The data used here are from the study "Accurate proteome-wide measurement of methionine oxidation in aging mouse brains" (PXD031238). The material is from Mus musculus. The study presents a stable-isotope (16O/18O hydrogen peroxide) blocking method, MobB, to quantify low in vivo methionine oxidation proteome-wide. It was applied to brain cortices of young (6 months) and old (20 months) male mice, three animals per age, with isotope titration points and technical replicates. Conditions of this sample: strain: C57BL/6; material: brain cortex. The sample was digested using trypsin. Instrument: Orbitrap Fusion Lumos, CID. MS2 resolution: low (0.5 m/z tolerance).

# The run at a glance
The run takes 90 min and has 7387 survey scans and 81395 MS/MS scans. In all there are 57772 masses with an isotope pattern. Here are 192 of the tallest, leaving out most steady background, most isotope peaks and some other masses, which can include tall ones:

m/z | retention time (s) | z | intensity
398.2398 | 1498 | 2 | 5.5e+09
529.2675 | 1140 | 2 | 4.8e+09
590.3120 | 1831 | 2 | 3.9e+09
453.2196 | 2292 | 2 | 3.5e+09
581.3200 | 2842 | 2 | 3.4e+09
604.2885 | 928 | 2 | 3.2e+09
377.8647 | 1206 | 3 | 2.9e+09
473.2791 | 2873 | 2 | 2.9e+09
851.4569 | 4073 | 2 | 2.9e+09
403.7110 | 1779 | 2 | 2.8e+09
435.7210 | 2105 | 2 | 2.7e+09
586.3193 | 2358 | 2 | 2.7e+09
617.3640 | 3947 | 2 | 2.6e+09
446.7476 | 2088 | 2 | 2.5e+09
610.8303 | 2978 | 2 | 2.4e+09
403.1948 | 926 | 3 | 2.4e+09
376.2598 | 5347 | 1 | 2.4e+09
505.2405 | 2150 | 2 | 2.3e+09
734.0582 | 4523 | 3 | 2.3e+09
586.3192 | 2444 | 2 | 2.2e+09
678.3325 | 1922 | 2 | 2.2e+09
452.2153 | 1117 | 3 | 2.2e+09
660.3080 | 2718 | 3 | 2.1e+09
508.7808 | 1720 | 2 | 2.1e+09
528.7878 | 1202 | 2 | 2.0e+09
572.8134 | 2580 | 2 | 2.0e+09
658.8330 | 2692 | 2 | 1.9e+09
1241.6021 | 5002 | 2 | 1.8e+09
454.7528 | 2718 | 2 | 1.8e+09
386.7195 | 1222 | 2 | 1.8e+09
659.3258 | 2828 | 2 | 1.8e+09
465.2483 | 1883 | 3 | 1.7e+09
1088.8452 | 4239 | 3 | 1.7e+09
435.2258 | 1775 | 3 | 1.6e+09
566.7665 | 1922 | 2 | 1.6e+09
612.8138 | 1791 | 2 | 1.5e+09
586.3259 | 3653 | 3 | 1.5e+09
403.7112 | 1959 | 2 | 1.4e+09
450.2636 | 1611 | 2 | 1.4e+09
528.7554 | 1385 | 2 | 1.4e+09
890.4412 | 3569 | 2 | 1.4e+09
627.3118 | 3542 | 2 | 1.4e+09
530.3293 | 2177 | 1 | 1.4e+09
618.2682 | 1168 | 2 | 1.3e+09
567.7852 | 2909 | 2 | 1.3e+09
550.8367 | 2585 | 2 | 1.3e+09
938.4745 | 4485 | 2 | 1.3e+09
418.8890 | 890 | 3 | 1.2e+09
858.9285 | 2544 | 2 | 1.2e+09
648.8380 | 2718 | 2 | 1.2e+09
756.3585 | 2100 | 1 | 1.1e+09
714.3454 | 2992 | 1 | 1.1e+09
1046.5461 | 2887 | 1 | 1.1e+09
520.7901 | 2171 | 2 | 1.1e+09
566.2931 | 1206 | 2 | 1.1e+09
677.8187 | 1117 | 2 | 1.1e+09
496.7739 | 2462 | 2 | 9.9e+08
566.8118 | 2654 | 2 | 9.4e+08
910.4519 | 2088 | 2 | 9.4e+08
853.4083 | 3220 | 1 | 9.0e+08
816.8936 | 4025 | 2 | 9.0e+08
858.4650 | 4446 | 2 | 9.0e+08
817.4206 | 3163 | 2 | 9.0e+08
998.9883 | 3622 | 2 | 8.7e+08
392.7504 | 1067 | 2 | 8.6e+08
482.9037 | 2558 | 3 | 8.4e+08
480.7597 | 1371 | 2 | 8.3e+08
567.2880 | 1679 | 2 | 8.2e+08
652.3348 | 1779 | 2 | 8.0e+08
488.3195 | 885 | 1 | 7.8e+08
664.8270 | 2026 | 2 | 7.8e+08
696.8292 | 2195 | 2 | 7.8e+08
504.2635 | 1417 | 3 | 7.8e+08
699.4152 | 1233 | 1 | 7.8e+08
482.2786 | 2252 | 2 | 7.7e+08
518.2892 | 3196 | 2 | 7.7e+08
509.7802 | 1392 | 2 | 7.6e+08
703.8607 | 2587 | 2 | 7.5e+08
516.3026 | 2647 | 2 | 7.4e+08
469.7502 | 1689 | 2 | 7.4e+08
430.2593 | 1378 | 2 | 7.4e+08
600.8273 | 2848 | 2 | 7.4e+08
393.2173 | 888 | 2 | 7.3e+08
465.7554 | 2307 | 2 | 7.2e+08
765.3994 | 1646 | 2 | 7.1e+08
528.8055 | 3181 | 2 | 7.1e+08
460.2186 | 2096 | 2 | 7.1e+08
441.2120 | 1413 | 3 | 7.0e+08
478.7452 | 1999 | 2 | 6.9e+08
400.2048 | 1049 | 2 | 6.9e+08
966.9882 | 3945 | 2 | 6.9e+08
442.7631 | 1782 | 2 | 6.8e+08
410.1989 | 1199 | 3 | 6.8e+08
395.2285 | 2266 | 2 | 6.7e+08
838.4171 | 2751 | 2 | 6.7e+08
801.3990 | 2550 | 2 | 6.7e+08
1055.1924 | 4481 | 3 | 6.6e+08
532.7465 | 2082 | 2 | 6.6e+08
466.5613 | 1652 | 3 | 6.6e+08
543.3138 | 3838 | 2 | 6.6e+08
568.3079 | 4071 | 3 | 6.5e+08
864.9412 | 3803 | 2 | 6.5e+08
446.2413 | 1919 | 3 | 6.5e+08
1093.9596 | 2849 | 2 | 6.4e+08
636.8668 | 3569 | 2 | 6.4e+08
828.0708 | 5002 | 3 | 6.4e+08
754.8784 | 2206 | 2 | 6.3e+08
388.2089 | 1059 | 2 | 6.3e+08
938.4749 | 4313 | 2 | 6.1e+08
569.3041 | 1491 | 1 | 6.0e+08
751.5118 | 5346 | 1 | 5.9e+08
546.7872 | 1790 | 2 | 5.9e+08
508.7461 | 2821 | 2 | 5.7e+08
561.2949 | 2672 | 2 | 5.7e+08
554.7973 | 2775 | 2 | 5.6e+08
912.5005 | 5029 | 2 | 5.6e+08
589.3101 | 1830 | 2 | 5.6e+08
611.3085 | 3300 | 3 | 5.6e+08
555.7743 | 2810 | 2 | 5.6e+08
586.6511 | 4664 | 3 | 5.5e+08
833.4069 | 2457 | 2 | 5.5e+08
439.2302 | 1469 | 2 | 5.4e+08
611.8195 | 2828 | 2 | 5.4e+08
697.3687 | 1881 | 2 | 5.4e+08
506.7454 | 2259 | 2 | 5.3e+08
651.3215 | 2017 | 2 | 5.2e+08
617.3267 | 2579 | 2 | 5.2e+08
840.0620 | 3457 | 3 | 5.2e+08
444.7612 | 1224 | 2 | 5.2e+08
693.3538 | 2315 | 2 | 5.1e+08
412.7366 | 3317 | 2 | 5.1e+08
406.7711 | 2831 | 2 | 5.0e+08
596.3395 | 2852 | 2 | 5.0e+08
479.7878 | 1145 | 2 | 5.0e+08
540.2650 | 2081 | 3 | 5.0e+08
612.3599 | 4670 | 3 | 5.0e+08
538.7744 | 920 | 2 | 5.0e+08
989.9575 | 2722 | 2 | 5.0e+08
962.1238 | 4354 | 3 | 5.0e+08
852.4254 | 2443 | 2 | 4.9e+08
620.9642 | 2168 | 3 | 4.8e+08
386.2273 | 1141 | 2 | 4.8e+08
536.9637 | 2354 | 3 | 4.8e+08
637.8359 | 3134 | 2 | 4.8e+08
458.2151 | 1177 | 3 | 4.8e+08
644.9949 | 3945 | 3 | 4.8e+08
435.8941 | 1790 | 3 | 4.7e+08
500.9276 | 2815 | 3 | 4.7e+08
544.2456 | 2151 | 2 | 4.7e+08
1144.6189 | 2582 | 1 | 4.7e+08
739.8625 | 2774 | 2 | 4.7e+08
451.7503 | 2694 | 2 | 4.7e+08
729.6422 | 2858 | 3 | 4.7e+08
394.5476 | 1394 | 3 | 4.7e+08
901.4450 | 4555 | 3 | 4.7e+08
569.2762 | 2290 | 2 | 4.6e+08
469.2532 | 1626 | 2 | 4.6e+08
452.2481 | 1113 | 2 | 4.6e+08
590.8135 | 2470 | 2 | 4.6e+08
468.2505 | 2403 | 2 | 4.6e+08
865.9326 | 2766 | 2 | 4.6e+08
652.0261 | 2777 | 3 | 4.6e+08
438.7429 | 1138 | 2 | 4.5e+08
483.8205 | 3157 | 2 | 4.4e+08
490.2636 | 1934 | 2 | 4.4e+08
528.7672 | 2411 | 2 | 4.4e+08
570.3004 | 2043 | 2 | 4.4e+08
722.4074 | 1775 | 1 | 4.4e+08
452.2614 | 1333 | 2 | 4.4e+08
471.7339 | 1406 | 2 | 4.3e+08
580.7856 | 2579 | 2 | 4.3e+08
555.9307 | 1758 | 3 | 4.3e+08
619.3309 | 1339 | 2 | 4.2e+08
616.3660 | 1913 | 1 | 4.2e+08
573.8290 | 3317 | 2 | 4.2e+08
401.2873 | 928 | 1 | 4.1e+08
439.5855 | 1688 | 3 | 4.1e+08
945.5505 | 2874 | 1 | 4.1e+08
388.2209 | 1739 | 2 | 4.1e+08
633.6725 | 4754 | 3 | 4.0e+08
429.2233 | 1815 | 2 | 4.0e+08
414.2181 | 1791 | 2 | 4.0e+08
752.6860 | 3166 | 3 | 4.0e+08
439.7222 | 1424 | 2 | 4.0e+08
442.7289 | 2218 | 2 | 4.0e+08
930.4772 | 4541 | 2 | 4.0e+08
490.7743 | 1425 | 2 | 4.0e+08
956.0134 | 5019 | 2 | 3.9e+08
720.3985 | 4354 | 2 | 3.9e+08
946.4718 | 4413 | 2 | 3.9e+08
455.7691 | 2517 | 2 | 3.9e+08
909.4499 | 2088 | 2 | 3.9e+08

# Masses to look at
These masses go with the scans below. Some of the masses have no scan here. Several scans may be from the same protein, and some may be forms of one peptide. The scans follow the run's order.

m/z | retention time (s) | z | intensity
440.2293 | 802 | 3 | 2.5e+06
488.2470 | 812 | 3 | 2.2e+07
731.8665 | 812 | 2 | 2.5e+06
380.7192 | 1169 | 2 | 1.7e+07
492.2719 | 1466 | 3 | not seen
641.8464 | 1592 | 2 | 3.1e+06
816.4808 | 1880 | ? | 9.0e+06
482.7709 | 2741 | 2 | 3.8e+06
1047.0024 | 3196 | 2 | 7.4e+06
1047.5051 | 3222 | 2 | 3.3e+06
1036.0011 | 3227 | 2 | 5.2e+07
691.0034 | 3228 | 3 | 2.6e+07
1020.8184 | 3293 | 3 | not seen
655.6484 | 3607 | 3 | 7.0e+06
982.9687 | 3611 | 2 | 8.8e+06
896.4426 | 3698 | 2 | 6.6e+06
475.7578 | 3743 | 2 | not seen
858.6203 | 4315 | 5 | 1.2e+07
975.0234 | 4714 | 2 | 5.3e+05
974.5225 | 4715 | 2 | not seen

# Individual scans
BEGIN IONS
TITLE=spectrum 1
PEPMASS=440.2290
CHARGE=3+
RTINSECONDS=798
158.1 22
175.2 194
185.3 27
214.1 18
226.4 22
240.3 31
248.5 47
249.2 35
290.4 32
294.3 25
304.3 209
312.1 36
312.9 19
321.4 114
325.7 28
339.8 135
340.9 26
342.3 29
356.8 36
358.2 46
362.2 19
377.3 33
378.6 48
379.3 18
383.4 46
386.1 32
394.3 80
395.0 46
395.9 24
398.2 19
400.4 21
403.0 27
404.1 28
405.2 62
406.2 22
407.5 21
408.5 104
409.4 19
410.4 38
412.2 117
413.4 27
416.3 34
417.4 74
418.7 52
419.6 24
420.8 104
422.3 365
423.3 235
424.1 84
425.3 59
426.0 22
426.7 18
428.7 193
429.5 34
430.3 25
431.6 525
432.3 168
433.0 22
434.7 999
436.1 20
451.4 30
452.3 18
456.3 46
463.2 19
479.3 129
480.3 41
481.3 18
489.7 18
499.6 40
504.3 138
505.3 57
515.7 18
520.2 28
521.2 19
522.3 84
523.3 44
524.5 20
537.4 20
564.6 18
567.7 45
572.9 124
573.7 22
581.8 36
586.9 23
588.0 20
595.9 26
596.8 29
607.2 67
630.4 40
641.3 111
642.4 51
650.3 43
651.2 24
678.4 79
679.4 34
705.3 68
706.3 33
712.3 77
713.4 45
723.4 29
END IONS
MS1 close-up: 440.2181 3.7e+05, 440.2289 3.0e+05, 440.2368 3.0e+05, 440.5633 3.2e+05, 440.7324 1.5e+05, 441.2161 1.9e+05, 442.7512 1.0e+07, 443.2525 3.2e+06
Fragment annotation:
mz,ion
175.2,y1 +R
504.3,y4 +SLE
641.3,y5 +H
321.4,y5(2+)
420.8,y7(2+) +QA
342.3,b3 +RGQ
479.3,b4 +H
678.4,b6 +QA
339.8,b6(2+)
408.5,b7(2+) +H
304.3,y2 or b5(2+)
572.9,b10(2+) or y10-H2O(2+)
480.3,b4 M+1
505.3,y4 M+1
642.4,y5 M+1
679.4,b6 M+1
Interpretation: RGQHQAHSLER 99%

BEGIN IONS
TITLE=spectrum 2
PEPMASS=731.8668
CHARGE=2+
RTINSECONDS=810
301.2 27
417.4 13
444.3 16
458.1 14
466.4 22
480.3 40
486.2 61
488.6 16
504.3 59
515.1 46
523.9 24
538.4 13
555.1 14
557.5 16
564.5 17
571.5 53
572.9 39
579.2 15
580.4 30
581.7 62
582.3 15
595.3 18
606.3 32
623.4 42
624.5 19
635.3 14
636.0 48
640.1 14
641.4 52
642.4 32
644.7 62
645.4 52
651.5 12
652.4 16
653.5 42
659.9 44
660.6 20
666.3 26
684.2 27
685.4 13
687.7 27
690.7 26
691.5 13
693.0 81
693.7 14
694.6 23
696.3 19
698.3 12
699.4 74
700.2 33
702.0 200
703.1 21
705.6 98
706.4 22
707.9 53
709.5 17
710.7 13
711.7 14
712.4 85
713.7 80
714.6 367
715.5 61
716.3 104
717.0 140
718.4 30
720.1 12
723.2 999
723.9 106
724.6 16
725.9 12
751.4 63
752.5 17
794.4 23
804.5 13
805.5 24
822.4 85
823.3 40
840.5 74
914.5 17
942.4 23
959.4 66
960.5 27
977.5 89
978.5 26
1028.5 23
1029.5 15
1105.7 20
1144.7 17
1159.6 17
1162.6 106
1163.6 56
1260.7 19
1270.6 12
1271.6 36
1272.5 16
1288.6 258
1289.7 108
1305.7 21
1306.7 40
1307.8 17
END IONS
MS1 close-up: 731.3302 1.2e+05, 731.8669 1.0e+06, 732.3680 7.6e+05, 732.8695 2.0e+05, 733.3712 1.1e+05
Against scan 1, this peptide measures about 144.05 Da heavier. Recurring here: scan 1's y4 and y5. Shifted by that mass: that scan's b6 to 822.4 (b8 here).
Fragment annotation:
mz,ion
504.3,y4
641.4,y5 +H
712.4,y6 +A
840.5,y7 +Q
977.5,y8 +H
1105.7,y9 +Q
1162.6,y10 +G
659.9,y11(2+) +R
301.2,b3 +GSR
751.4,b7
822.4,b8 +A
1288.6,b12
606.3,b6-NH3
942.4,b9-NH3
1028.5,b10-H2O
1271.6,b12-NH3
794.4,a8
723.2,parent-H2O(2+)
752.5,b7 M+1
978.5,y8 M+1
1163.6,y10 M+1
1272.5,b12-NH3 M+1
1289.7,b12 M+1
Interpretation: GSRGQHQAHSLER 99%

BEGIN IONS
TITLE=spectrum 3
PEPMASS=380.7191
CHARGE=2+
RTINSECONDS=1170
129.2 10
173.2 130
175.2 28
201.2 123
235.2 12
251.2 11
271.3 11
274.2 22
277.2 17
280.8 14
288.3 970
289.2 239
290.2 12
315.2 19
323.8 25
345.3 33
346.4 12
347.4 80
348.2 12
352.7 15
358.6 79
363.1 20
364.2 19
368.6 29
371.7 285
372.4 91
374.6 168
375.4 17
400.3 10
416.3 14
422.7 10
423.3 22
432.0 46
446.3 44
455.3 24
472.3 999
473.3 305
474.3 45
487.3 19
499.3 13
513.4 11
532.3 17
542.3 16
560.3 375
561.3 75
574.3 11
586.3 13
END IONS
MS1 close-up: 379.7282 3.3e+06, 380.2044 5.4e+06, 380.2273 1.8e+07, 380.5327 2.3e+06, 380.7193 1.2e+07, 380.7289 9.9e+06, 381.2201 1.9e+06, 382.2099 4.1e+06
Fragment annotation:
mz,ion
175.2,y1 +R
345.3,b4
288.3,y2 or b3
371.7,parent-H2O(2+)
Interpretation: EGTGKIR 35%; alternatively SINTAVR 20%; alternatively SDAAKLR 15%; alternatively SVSAQIR 10%; alternatively something unlisted 20%

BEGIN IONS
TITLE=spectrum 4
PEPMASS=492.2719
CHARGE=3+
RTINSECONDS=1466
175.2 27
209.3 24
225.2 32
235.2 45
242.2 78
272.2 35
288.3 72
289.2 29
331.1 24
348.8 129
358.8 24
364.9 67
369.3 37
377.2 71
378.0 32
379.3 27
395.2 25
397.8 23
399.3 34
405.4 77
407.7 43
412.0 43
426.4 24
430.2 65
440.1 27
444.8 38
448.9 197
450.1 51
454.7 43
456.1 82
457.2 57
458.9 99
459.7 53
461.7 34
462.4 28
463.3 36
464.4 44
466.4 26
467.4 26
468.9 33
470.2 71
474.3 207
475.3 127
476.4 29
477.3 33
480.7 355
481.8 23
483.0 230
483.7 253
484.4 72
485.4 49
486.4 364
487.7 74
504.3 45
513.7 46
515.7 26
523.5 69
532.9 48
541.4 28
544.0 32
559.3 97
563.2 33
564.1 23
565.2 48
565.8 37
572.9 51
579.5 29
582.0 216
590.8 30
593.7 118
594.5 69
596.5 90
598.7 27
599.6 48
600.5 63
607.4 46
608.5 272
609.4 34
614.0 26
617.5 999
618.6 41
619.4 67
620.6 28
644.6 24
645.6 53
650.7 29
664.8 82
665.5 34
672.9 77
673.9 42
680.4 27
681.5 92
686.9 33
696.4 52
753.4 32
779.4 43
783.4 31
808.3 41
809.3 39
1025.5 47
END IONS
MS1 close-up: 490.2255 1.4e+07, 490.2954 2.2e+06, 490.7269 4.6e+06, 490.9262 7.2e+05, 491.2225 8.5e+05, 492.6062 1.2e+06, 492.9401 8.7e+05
Fragment annotation:
mz,ion
331.1,y3 +ALK
430.2,y4 +V
559.3,y5 +E
696.4,y6 +H
348.8,y6(2+)
448.9,y8(2+) +TV
1025.5,y9 +E
582.0,y10(2+) +H
617.5,y11(2+) +A
681.5,y12(2+) +Q
680.4,b6
779.4,b7 +V
458.9,b8(2+) +H
664.8,b12(2+)
608.5,b11(2+) or y11-H2O(2+)
486.4,parent-H2O(3+)
Interpretation: LQAHETVHEVALK 99%

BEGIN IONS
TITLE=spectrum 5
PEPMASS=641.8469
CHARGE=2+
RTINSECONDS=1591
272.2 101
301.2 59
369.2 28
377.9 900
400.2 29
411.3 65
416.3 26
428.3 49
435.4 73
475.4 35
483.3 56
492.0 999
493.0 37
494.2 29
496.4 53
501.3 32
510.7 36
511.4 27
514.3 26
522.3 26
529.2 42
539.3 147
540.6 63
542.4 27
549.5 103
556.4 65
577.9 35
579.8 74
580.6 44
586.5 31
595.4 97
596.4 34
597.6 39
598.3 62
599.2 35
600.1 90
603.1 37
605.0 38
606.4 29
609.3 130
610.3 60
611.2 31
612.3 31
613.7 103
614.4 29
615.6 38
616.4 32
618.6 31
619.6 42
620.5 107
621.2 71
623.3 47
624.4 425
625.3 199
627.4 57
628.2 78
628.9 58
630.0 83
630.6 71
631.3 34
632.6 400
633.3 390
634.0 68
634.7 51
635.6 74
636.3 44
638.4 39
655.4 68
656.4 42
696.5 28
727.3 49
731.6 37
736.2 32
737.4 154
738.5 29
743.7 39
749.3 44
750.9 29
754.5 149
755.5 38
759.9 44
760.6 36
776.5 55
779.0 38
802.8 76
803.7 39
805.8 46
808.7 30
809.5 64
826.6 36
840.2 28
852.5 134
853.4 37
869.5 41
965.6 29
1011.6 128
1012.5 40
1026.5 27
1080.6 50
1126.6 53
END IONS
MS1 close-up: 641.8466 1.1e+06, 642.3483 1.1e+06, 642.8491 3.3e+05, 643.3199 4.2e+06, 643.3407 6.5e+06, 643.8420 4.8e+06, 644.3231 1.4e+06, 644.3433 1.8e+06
Fragment annotation:
mz,ion
272.2,y2 +PR
428.3,y3 +R
556.4,y4 +Q
655.4,y5 +V
754.5,y6 +V
377.9,y6(2+)
869.5,y7 +D
492.0,y8(2+) +L
549.5,y9(2+) +D
613.7,y10(2+) +Q
301.2,b3 +GQD
529.2,b5 +LD
628.2,b6 +V
1011.6,b9 +VQR
539.3,y4-NH3
737.4,y6-NH3
852.5,y7-NH3
632.6,parent-H2O(2+)
738.5,y6-NH3 M+1
755.5,y6 M+1
853.4,y7-NH3 M+1
1012.5,b9 M+1
Interpretation: GQDLDVVQRPR 99%

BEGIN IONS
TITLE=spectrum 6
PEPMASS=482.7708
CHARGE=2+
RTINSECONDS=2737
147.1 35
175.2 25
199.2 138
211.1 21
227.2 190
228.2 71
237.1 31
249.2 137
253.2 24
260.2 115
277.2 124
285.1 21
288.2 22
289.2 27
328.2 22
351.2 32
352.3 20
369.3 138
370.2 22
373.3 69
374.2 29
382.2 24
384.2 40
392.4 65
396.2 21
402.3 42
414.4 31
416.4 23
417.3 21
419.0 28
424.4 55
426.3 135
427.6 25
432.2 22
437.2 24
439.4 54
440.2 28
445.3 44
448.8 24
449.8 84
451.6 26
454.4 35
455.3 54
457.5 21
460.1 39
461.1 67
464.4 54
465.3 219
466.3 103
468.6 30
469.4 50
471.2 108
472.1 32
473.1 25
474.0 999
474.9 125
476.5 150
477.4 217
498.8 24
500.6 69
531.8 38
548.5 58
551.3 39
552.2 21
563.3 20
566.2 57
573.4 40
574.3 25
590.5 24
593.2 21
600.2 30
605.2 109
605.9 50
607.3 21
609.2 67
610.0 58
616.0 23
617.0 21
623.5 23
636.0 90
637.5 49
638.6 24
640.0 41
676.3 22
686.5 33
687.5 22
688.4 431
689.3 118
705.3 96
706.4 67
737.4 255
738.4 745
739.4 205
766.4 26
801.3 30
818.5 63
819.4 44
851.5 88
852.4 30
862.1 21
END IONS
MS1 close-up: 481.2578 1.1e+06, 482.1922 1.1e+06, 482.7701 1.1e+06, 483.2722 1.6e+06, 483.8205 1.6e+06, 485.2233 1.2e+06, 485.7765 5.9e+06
Fragment annotation:
mz,ion
147.1,y1 +K
260.2,y2 +I
573.4,y5 +VVD
688.4,y6 +D
851.5,y7 +Y
426.3,y7(2+)
277.2,b2 +LY
705.3,b6
818.5,b7 +I
249.2,a2
474.0,parent-H2O(2+)
689.3,y6 M+1
852.4,y7 M+1
Interpretation: LYDVVDIK 99%

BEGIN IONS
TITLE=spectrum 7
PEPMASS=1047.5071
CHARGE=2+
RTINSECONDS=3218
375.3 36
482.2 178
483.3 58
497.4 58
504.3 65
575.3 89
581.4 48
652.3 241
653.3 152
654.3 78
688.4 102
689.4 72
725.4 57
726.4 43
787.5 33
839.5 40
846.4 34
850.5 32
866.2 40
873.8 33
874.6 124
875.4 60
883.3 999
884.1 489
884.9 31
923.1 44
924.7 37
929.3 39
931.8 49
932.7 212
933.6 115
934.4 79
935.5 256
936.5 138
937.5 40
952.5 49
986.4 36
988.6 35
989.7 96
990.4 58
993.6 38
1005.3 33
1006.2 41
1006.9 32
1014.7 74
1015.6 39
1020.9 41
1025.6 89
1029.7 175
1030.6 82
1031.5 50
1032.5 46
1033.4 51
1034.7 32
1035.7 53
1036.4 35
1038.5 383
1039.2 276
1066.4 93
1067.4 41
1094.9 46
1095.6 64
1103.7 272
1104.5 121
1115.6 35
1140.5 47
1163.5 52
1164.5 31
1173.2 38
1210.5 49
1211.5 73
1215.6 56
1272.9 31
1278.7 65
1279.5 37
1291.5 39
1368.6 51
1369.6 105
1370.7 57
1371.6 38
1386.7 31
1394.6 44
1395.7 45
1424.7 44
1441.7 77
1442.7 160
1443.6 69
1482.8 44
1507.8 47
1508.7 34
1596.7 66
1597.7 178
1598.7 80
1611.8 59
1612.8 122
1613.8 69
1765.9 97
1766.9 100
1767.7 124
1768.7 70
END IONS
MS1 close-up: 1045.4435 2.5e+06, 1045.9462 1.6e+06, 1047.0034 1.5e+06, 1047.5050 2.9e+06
Fragment annotation:
mz,ion
375.3,y3 +LSR
504.3,y4 +E
575.3,y5 +A
688.4,y6 +L
787.5,y7 +V
874.6,y8 +S
988.6,y9 +N
1507.8,y13
497.4,b5
1103.7,b10
1386.7,b13-NH3
1508.7,y13 M+1
Interpretation: QTVPASDQEM[+15.9949]NSVLAELSR via the M+3 peak 75%; alternatively something unlisted 25%

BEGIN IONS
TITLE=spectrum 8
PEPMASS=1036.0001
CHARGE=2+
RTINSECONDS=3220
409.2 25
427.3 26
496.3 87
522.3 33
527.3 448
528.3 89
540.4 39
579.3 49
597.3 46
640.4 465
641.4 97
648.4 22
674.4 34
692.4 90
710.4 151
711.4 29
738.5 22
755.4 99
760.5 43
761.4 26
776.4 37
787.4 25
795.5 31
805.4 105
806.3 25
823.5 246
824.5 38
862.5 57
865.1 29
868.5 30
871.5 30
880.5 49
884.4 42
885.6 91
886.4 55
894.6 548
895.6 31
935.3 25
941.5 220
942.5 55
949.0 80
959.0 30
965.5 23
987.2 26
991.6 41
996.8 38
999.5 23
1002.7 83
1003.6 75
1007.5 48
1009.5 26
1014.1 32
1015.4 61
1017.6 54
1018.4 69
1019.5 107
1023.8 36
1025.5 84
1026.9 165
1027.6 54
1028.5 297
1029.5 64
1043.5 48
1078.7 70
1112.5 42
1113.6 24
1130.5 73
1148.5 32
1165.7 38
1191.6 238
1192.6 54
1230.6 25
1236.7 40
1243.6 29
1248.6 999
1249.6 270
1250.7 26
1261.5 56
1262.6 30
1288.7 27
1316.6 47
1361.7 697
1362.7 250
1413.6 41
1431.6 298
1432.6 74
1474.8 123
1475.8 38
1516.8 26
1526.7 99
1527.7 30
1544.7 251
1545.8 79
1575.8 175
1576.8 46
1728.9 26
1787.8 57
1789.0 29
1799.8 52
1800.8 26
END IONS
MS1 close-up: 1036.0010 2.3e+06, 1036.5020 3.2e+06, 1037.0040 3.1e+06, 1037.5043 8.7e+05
Fragment annotation:
mz,ion
527.3,y5
640.4,y6 +L
755.4,y7 +D
884.4,y8 +E
941.5,y9 +G
1028.5,y10 +S
1191.6,y11 +Y
1248.6,y12 +G
1361.7,y13 +I
1474.8,y14 +I
1575.8,y15 +T
1787.8,y17 +PD
894.6,y17(2+)
959.0,y18(2+) +E
1007.5,y19(2+) +P
496.3,b5
597.3,b6 +T
710.4,b7 +I
823.5,b8 +I
880.5,b9 +G
1043.5,b10 +Y
1130.5,b11 +S
1316.6,b13 +GE
1431.6,b14 +D
1544.7,b15 +L
1728.9,b17 +PS
1799.8,b18 +A
1230.6,y12-H2O
885.6,y17-H2O(2+)
579.3,b6-H2O
692.4,b7-H2O
805.4,b8-H2O
862.5,b9-H2O
1025.5,b10-H2O
1112.5,b11-H2O
1413.6,b14-H2O
1526.7,b15-H2O
795.5,a8
1516.8,a15
1026.9,parent-H2O(2+)
528.3,y5 M+1
641.4,y6 M+1
711.4,b7 M+1
806.3,b8-H2O M+1
824.5,b8 M+1
942.5,y9 M+1
1029.5,y10 M+1
1113.6,b11-H2O M+1
1192.6,y11 M+1
1249.6,y12 M+1
1362.7,y13 M+1
1432.6,b14 M+1
1475.8,y14 M+1
1527.7,b15-H2O M+1
1545.8,b15 M+1
1576.8,y15 M+1
1789.0,y17 M+1
1800.8,b18 M+1
Interpretation: GPEPDTIIGYSGEDLPSAPR 99%

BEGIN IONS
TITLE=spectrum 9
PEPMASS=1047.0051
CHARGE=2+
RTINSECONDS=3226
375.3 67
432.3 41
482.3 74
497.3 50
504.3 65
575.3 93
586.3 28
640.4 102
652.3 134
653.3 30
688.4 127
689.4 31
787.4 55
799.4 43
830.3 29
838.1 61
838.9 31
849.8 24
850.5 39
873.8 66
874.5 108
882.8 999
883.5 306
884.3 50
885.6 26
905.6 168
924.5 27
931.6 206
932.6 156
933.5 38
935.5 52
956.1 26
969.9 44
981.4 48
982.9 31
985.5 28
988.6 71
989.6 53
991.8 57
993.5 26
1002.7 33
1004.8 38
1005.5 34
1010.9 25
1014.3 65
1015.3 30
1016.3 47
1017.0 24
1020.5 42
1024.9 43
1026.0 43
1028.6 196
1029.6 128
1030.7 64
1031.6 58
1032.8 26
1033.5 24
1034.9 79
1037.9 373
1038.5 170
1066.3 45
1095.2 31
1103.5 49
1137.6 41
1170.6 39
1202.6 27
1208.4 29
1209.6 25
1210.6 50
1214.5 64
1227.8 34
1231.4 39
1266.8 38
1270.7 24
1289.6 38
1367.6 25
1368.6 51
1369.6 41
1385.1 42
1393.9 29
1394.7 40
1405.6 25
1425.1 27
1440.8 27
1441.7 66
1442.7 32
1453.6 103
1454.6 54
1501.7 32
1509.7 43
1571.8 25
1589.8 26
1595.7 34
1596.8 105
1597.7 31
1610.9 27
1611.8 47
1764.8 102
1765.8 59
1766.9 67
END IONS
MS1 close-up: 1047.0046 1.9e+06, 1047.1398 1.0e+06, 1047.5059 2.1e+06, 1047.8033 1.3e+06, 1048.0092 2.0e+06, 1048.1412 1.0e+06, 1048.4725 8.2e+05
Fragment annotation:
mz,ion
375.3,y3 +LSR
504.3,y4 +E
575.3,y5 +A
688.4,y6 +L
787.4,y7 +V
874.5,y8 +S
1595.7,y14
882.8,y16(2+) +PA
497.3,b5
1103.5,b10
1571.8,b15-NH3
799.4,a8
1037.9,parent-H2O(2+)
689.4,y6 M+1
Interpretation: QTVPASDQEM[+15.9949]N[+0.9840]SVLAELSR via the M+1 peak 70%; alternatively QTVPASDQEM[+15.9949]NSVLAELSR via the M+2 peak 20%; alternatively something unlisted 10%

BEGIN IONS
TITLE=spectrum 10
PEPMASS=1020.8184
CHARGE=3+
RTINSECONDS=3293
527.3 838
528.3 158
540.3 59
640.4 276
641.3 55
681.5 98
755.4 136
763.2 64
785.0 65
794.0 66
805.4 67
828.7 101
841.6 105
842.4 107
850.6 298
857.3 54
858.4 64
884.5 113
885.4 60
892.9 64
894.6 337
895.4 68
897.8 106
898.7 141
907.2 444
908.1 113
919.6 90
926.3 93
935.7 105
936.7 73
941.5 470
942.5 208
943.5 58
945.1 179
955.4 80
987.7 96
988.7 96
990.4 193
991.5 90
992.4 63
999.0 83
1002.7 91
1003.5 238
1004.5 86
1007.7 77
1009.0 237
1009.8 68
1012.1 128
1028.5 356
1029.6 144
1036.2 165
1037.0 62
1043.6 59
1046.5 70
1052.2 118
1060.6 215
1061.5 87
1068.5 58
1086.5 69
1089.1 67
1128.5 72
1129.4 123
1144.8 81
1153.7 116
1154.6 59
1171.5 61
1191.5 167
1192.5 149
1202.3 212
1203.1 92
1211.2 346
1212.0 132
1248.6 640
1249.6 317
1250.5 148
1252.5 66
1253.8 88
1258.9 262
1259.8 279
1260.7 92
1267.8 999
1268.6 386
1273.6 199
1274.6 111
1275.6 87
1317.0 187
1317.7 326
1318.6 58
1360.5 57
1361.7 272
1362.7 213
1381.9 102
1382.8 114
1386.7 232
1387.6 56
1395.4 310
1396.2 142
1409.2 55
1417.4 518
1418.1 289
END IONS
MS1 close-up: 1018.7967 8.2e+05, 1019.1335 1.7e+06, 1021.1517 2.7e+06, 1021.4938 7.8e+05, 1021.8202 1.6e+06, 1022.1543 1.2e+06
Compared with scan 8, the neutral mass is about 989.45 Da heavier. The peaks in common include scan 8's y8, y9, y10, y11, y12, y13, y17(2+) and y19(2+).
Fragment annotation:
mz,ion
527.3,y5
640.4,y6 +L
755.4,y7 +D
884.5,y8 +E
941.5,y9 +G
1028.5,y10 +S
1191.5,y11 +Y
1248.6,y12 +G
1361.7,y13 +I
681.5,y13(2+)
894.6,y17(2+)
1007.7,y19(2+) +PE
1036.2,y20(2+) +G
1128.5,y22(2+) +GK
1259.8,y24(2+) +DF
1381.9,y26(2+) +EN[+0.9840]
1417.4,y27(2+) +A
805.4,b7
990.4,b9 +GK
1273.6,b12 +GPE
794.0,b15(2+) +PDT
850.6,b16(2+) +I
907.2,b17(2+) +I
935.7,b18(2+) +G
1060.6,b20(2+) +YS
1089.1,b21(2+) +G
1153.7,b22(2+) +E
1211.2,b23(2+) +D
1267.8,b24(2+) +L
1395.4,b27(2+) +PSA
841.6,b16-H2O(2+)
1202.3,y23(2+) or b23-H2O(2+)
528.3,y5 M+1
885.4,y8 M+1
942.5,y9 M+1
991.5,b9 M+1
1029.6,y10 M+1
1192.5,y11 M+1
1249.6,y12 M+1
1274.6,b12 M+1
1362.7,y13 M+1
Interpretation: VQAEN[+0.9840]DFGKGPEPDTIIGYSGEDLPSAPR 90%

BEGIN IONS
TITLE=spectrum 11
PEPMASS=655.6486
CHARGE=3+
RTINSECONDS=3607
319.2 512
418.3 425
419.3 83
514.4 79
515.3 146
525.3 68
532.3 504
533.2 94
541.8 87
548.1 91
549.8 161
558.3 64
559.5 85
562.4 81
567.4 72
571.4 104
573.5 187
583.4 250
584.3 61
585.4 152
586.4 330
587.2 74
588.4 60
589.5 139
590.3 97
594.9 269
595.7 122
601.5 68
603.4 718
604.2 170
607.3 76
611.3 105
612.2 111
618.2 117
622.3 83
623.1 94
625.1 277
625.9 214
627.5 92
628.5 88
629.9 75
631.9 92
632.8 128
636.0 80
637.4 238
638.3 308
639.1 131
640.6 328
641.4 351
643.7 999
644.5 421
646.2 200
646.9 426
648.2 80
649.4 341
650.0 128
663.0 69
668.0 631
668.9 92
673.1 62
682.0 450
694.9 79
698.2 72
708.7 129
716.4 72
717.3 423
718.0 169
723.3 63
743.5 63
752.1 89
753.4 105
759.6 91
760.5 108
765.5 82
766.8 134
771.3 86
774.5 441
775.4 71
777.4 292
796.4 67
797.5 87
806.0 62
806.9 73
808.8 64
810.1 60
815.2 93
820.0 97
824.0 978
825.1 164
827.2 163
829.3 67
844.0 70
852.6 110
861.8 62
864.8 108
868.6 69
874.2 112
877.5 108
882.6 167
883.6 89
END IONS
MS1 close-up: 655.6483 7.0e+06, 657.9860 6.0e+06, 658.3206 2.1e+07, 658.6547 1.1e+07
Fragment annotation:
mz,ion
319.2,y3 +GSR
418.3,y4 +V
532.3,y5 +N
603.4,y6 +A
716.4,y7 +I
559.5,y10(2+) +LHC[+47.9847]
594.9,y11(2+) +A
753.4,y14(2+) +M[+15.9949]GL
827.2,y15(2+) +F
877.5,y16(2+) +T
607.3,b5
777.4,b7 +GL
549.8,b10(2+) +ALH
682.0,b12(2+) +C[+47.9847]I
717.3,b13(2+) +A
774.5,b14(2+) +N
824.0,b15(2+) +V
852.6,b16(2+) +G
514.4,y5-H2O
515.3,y5-NH3
419.3,y4 M+1
533.2,y5 M+1
604.2,y6 M+1
Interpretation: NPTFM[+15.9949]GLALHC[+47.9847]IANVGSR 85%; alternatively something unlisted 15%

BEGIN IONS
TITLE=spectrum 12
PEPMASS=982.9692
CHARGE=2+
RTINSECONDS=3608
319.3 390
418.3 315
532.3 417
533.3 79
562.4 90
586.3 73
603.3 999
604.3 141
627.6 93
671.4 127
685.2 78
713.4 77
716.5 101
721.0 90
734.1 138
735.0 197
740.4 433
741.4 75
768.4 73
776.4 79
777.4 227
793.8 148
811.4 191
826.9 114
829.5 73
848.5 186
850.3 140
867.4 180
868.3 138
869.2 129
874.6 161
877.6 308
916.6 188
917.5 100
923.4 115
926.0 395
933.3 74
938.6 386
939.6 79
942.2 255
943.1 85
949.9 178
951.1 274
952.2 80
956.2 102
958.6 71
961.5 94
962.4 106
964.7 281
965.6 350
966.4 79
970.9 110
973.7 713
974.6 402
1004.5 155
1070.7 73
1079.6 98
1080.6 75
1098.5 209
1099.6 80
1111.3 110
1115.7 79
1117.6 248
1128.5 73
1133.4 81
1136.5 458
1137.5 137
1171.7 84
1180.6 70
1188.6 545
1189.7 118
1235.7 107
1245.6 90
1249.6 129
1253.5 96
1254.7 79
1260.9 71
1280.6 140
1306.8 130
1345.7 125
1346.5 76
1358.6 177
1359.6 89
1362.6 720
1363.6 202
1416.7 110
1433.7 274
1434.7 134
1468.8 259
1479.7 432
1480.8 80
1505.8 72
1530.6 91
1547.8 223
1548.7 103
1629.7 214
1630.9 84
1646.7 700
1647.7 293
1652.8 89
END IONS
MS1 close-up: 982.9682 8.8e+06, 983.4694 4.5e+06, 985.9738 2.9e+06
The same neutral mass as scan 11, in a different charge state and at about the same time. Shared peaks include scan 11's b7, y3, y4, y5, y6, y7, y15(2+) and y16(2+).
Fragment annotation:
mz,ion
319.3,y3 +GSR
418.3,y4 +V
532.3,y5 +N
603.3,y6 +A
716.5,y7 +I
867.4,y8 +C[+47.9847]
1004.5,y9 +H
1117.6,y10 +L
1188.6,y11 +A
1358.6,y13 +GL
1505.8,y14 +M[+15.9949]
1652.8,y15 +F
826.9,y15(2+)
877.6,y16(2+) +T
926.0,y17(2+) +P
777.4,b7
848.5,b8 +A
961.5,b9 +L
1098.5,b10 +H
1249.6,b11 +C[+47.9847]
1362.6,b12 +I
1433.7,b13 +A
1547.8,b14 +N
1646.7,b15 +V
586.3,y6-NH3
1345.7,b12-NH3
1416.7,b13-NH3
1530.6,b14-NH3
1629.7,b15-NH3
1070.7,a10
973.7,parent-H2O(2+)
533.3,y5 M+1
604.3,y6 M+1
1189.7,y11 M+1
1346.5,b12-NH3 M+1
1359.6,y13 M+1
1363.6,b12 M+1
1434.7,b13 M+1
1548.7,b14 M+1
1630.9,b15-NH3 M+1
1647.7,b15 M+1
Interpretation: NPTFM[+15.9949]GLALHC[+47.9847]IANVGSR 90%

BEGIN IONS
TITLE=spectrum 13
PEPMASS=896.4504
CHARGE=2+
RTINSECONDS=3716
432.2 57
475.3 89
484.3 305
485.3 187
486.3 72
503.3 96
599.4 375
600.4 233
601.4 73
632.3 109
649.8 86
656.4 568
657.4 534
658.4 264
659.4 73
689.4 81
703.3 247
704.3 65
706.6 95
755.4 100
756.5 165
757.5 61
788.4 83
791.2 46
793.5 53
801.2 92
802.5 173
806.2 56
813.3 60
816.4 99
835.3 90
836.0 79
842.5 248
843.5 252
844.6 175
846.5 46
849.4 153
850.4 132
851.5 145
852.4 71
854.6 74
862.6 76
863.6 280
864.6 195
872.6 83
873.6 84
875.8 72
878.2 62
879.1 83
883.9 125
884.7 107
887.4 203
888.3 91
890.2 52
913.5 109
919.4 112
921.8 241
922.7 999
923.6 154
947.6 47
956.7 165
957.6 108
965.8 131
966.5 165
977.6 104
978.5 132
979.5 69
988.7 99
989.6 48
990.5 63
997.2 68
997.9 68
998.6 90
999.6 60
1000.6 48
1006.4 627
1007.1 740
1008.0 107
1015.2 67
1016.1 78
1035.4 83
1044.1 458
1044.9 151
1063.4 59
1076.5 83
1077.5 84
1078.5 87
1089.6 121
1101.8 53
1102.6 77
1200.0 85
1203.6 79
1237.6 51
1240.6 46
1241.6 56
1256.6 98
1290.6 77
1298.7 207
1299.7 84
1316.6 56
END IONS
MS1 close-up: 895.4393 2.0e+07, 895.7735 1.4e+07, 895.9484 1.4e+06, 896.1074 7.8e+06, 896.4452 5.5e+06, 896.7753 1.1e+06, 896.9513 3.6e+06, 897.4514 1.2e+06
Fragment annotation:
mz,ion
843.5,y7
1203.6,b13
1256.6,b14-H2O
844.6,y7 M+1
Interpretation: M[+15.9949]AAPVDGSSGGWAARALR via the M+3 peak 50%; alternatively something unlisted 50%

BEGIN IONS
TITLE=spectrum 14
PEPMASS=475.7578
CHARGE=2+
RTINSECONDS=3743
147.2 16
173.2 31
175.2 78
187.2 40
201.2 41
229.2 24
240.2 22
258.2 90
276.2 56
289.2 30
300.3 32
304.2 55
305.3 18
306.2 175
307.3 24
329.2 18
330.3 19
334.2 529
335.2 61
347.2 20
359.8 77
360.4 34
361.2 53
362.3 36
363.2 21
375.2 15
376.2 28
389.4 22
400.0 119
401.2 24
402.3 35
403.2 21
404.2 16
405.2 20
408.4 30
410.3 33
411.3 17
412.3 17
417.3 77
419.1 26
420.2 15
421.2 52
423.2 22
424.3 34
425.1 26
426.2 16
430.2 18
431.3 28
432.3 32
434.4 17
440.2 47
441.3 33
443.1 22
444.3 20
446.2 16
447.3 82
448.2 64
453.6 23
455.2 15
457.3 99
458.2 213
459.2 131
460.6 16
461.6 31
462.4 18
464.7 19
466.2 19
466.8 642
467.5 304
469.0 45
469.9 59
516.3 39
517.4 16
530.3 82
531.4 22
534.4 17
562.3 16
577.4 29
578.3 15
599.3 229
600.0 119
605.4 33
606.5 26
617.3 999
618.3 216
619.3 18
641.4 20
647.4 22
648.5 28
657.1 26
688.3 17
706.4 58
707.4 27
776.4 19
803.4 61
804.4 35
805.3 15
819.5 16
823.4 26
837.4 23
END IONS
Fragment annotation:
mz,ion
175.2,y1 +R
304.2,y2 +E
417.3,y3 +L
530.3,y4 +L
617.3,y5 +S
803.4,y6 +W
334.2,b2 +FW
421.2,b3 +S
647.4,b5 +LL
599.3,y5-H2O
516.3,b4-H2O
306.2,a2
466.8,parent-H2O(2+)
517.4,b4-H2O M+1
531.4,y4 M+1
618.3,y5 M+1
804.4,y6 M+1
Interpretation: FWSLLER 99%

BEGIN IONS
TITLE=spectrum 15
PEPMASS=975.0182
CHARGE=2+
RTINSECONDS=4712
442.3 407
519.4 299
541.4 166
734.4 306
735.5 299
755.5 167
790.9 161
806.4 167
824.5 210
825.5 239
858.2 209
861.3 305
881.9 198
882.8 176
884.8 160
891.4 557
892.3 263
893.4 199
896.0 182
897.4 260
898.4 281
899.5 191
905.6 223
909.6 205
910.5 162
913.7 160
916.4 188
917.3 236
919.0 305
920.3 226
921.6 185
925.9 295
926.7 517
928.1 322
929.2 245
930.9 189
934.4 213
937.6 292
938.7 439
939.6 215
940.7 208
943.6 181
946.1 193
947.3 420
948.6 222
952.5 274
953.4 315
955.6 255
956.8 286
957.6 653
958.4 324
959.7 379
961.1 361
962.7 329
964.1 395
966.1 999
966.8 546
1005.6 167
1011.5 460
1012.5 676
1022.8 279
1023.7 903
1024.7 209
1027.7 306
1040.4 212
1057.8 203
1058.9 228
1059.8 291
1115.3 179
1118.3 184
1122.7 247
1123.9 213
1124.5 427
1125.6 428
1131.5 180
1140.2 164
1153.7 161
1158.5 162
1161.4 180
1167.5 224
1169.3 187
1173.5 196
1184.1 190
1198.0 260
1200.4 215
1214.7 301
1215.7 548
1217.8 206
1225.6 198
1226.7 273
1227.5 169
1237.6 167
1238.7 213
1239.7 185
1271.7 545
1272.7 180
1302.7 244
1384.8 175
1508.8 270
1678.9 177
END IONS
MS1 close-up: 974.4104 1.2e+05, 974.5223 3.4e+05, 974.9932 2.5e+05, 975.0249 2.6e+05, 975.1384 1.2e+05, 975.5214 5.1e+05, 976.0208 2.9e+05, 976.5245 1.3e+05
Fragment annotation:
mz,ion
519.4,y4
734.4,y6 +SQ
897.4,y7 +Y
1011.5,y8 +N
1124.5,y9 +L
1237.6,y10 +L
861.3,y15(2+)
825.5,b8
938.7,b9 +L
1215.7,b11 +NY
1302.7,b12 +S
921.6,b9-NH3
966.1,parent-H2O(2+)
939.6,b9 M+1
Interpretation: N[+0.9840]ILLSGLLLNYSQDEQK 55%; alternatively NILLSGLLLNYSQDEQK via the M+1 peak 25%; alternatively NILLSGLLLN[+0.9840]YSQDEQK 10%

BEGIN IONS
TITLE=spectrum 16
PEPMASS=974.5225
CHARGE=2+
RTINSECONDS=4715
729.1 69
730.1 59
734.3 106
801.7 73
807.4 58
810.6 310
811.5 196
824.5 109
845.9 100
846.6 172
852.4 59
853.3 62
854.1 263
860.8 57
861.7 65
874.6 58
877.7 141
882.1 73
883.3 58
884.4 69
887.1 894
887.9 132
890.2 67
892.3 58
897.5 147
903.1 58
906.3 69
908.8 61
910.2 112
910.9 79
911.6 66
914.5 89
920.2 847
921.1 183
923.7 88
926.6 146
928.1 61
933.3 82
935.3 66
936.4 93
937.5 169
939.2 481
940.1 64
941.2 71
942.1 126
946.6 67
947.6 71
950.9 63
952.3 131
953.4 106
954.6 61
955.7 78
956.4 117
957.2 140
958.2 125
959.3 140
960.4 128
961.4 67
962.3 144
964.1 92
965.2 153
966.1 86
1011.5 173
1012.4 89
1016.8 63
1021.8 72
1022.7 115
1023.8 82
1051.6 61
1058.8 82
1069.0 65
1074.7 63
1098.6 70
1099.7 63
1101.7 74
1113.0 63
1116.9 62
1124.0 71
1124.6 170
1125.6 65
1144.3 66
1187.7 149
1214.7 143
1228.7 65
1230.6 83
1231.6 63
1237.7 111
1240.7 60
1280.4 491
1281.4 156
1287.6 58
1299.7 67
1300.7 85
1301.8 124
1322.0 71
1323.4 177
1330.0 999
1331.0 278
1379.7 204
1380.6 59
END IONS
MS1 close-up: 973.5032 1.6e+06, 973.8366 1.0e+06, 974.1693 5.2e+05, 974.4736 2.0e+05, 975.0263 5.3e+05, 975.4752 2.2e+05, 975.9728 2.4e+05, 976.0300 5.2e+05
Fragment annotation:
mz,ion
734.3,y6
897.5,y7 +Y
1011.5,y8 +N
1124.6,y9 +L
1237.7,y10 +L
824.5,b8
937.5,b9 +L
1051.6,b10 +N
1214.7,b11 +Y
1301.8,b12 +S
1012.4,y8 M+1
1125.6,y9 M+1
Interpretation: NILLSGLLLNYSQDEQK 90%

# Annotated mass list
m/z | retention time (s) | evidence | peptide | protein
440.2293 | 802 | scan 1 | RGQHQAHSLER | Plp1
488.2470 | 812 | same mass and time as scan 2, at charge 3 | GSRGQHQAHSLER | Plp1
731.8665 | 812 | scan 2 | GSRGQHQAHSLER | Plp1
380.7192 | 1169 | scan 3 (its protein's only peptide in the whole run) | EGTGKIR (only a guess) | Nol8, if the peptide is right (rests on one peptide)
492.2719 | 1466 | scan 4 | LQAHETVHEVALK | Kif5a
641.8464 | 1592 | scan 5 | GQDLDVVQRPR | Plxnb1
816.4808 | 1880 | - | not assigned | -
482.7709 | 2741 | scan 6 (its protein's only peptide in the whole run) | LYDVVDIK | Gdap2 (rests on one peptide)
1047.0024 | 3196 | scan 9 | QTVPASDQEM[+15.9949]N[+0.9840]SVLAELSR via the M+1 peak (uncertain) | Plxnb1
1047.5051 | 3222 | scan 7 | QTVPASDQEM[+15.9949]NSVLAELSR via the M+3 peak (uncertain) | Plxnb1, if the peptide is right
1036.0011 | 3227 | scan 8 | GPEPDTIIGYSGEDLPSAPR | Nfasc
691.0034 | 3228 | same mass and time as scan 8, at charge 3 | GPEPDTIIGYSGEDLPSAPR | Nfasc
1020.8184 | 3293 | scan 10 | VQAEN[+0.9840]DFGKGPEPDTIIGYSGEDLPSAPR | Nfasc
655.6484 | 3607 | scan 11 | NPTFM[+15.9949]GLALHC[+47.9847]IANVGSR | Ap2a2
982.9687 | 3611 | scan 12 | NPTFM[+15.9949]GLALHC[+47.9847]IANVGSR | Ap2a2
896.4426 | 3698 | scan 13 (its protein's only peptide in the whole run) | M[+15.9949]AAPVDGSSGGWAARALR via the M+3 peak (uncertain) | Plbd2, if the peptide is right (rests on one peptide)
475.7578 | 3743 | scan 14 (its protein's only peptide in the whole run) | FWSLLER | Engase (rests on one peptide)
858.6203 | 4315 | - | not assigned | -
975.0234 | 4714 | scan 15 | N[+0.9840]ILLSGLLLNYSQDEQK (modification uncertain) | Crppa
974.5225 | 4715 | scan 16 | NILLSGLLLNYSQDEQK | Crppa

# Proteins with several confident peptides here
- Scans 1 and 2: 2 peptides of Myelin proteolipid protein (Plp1, P60202). These scans cover residues 125-137 of its 277 residues.
- Scans 5 and 9: 2 peptides of Plexin-B1 (Plxnb1, Q8CJH3). These scans cover residues 1272-1282 and 2042-2060 of its 2119 residues. Scan 7 may belong here too.
- Scans 8 and 10: 2 peptides of Neurofascin (Nfasc, Q810U3). These scans cover residues 801-829 of its 1240 residues.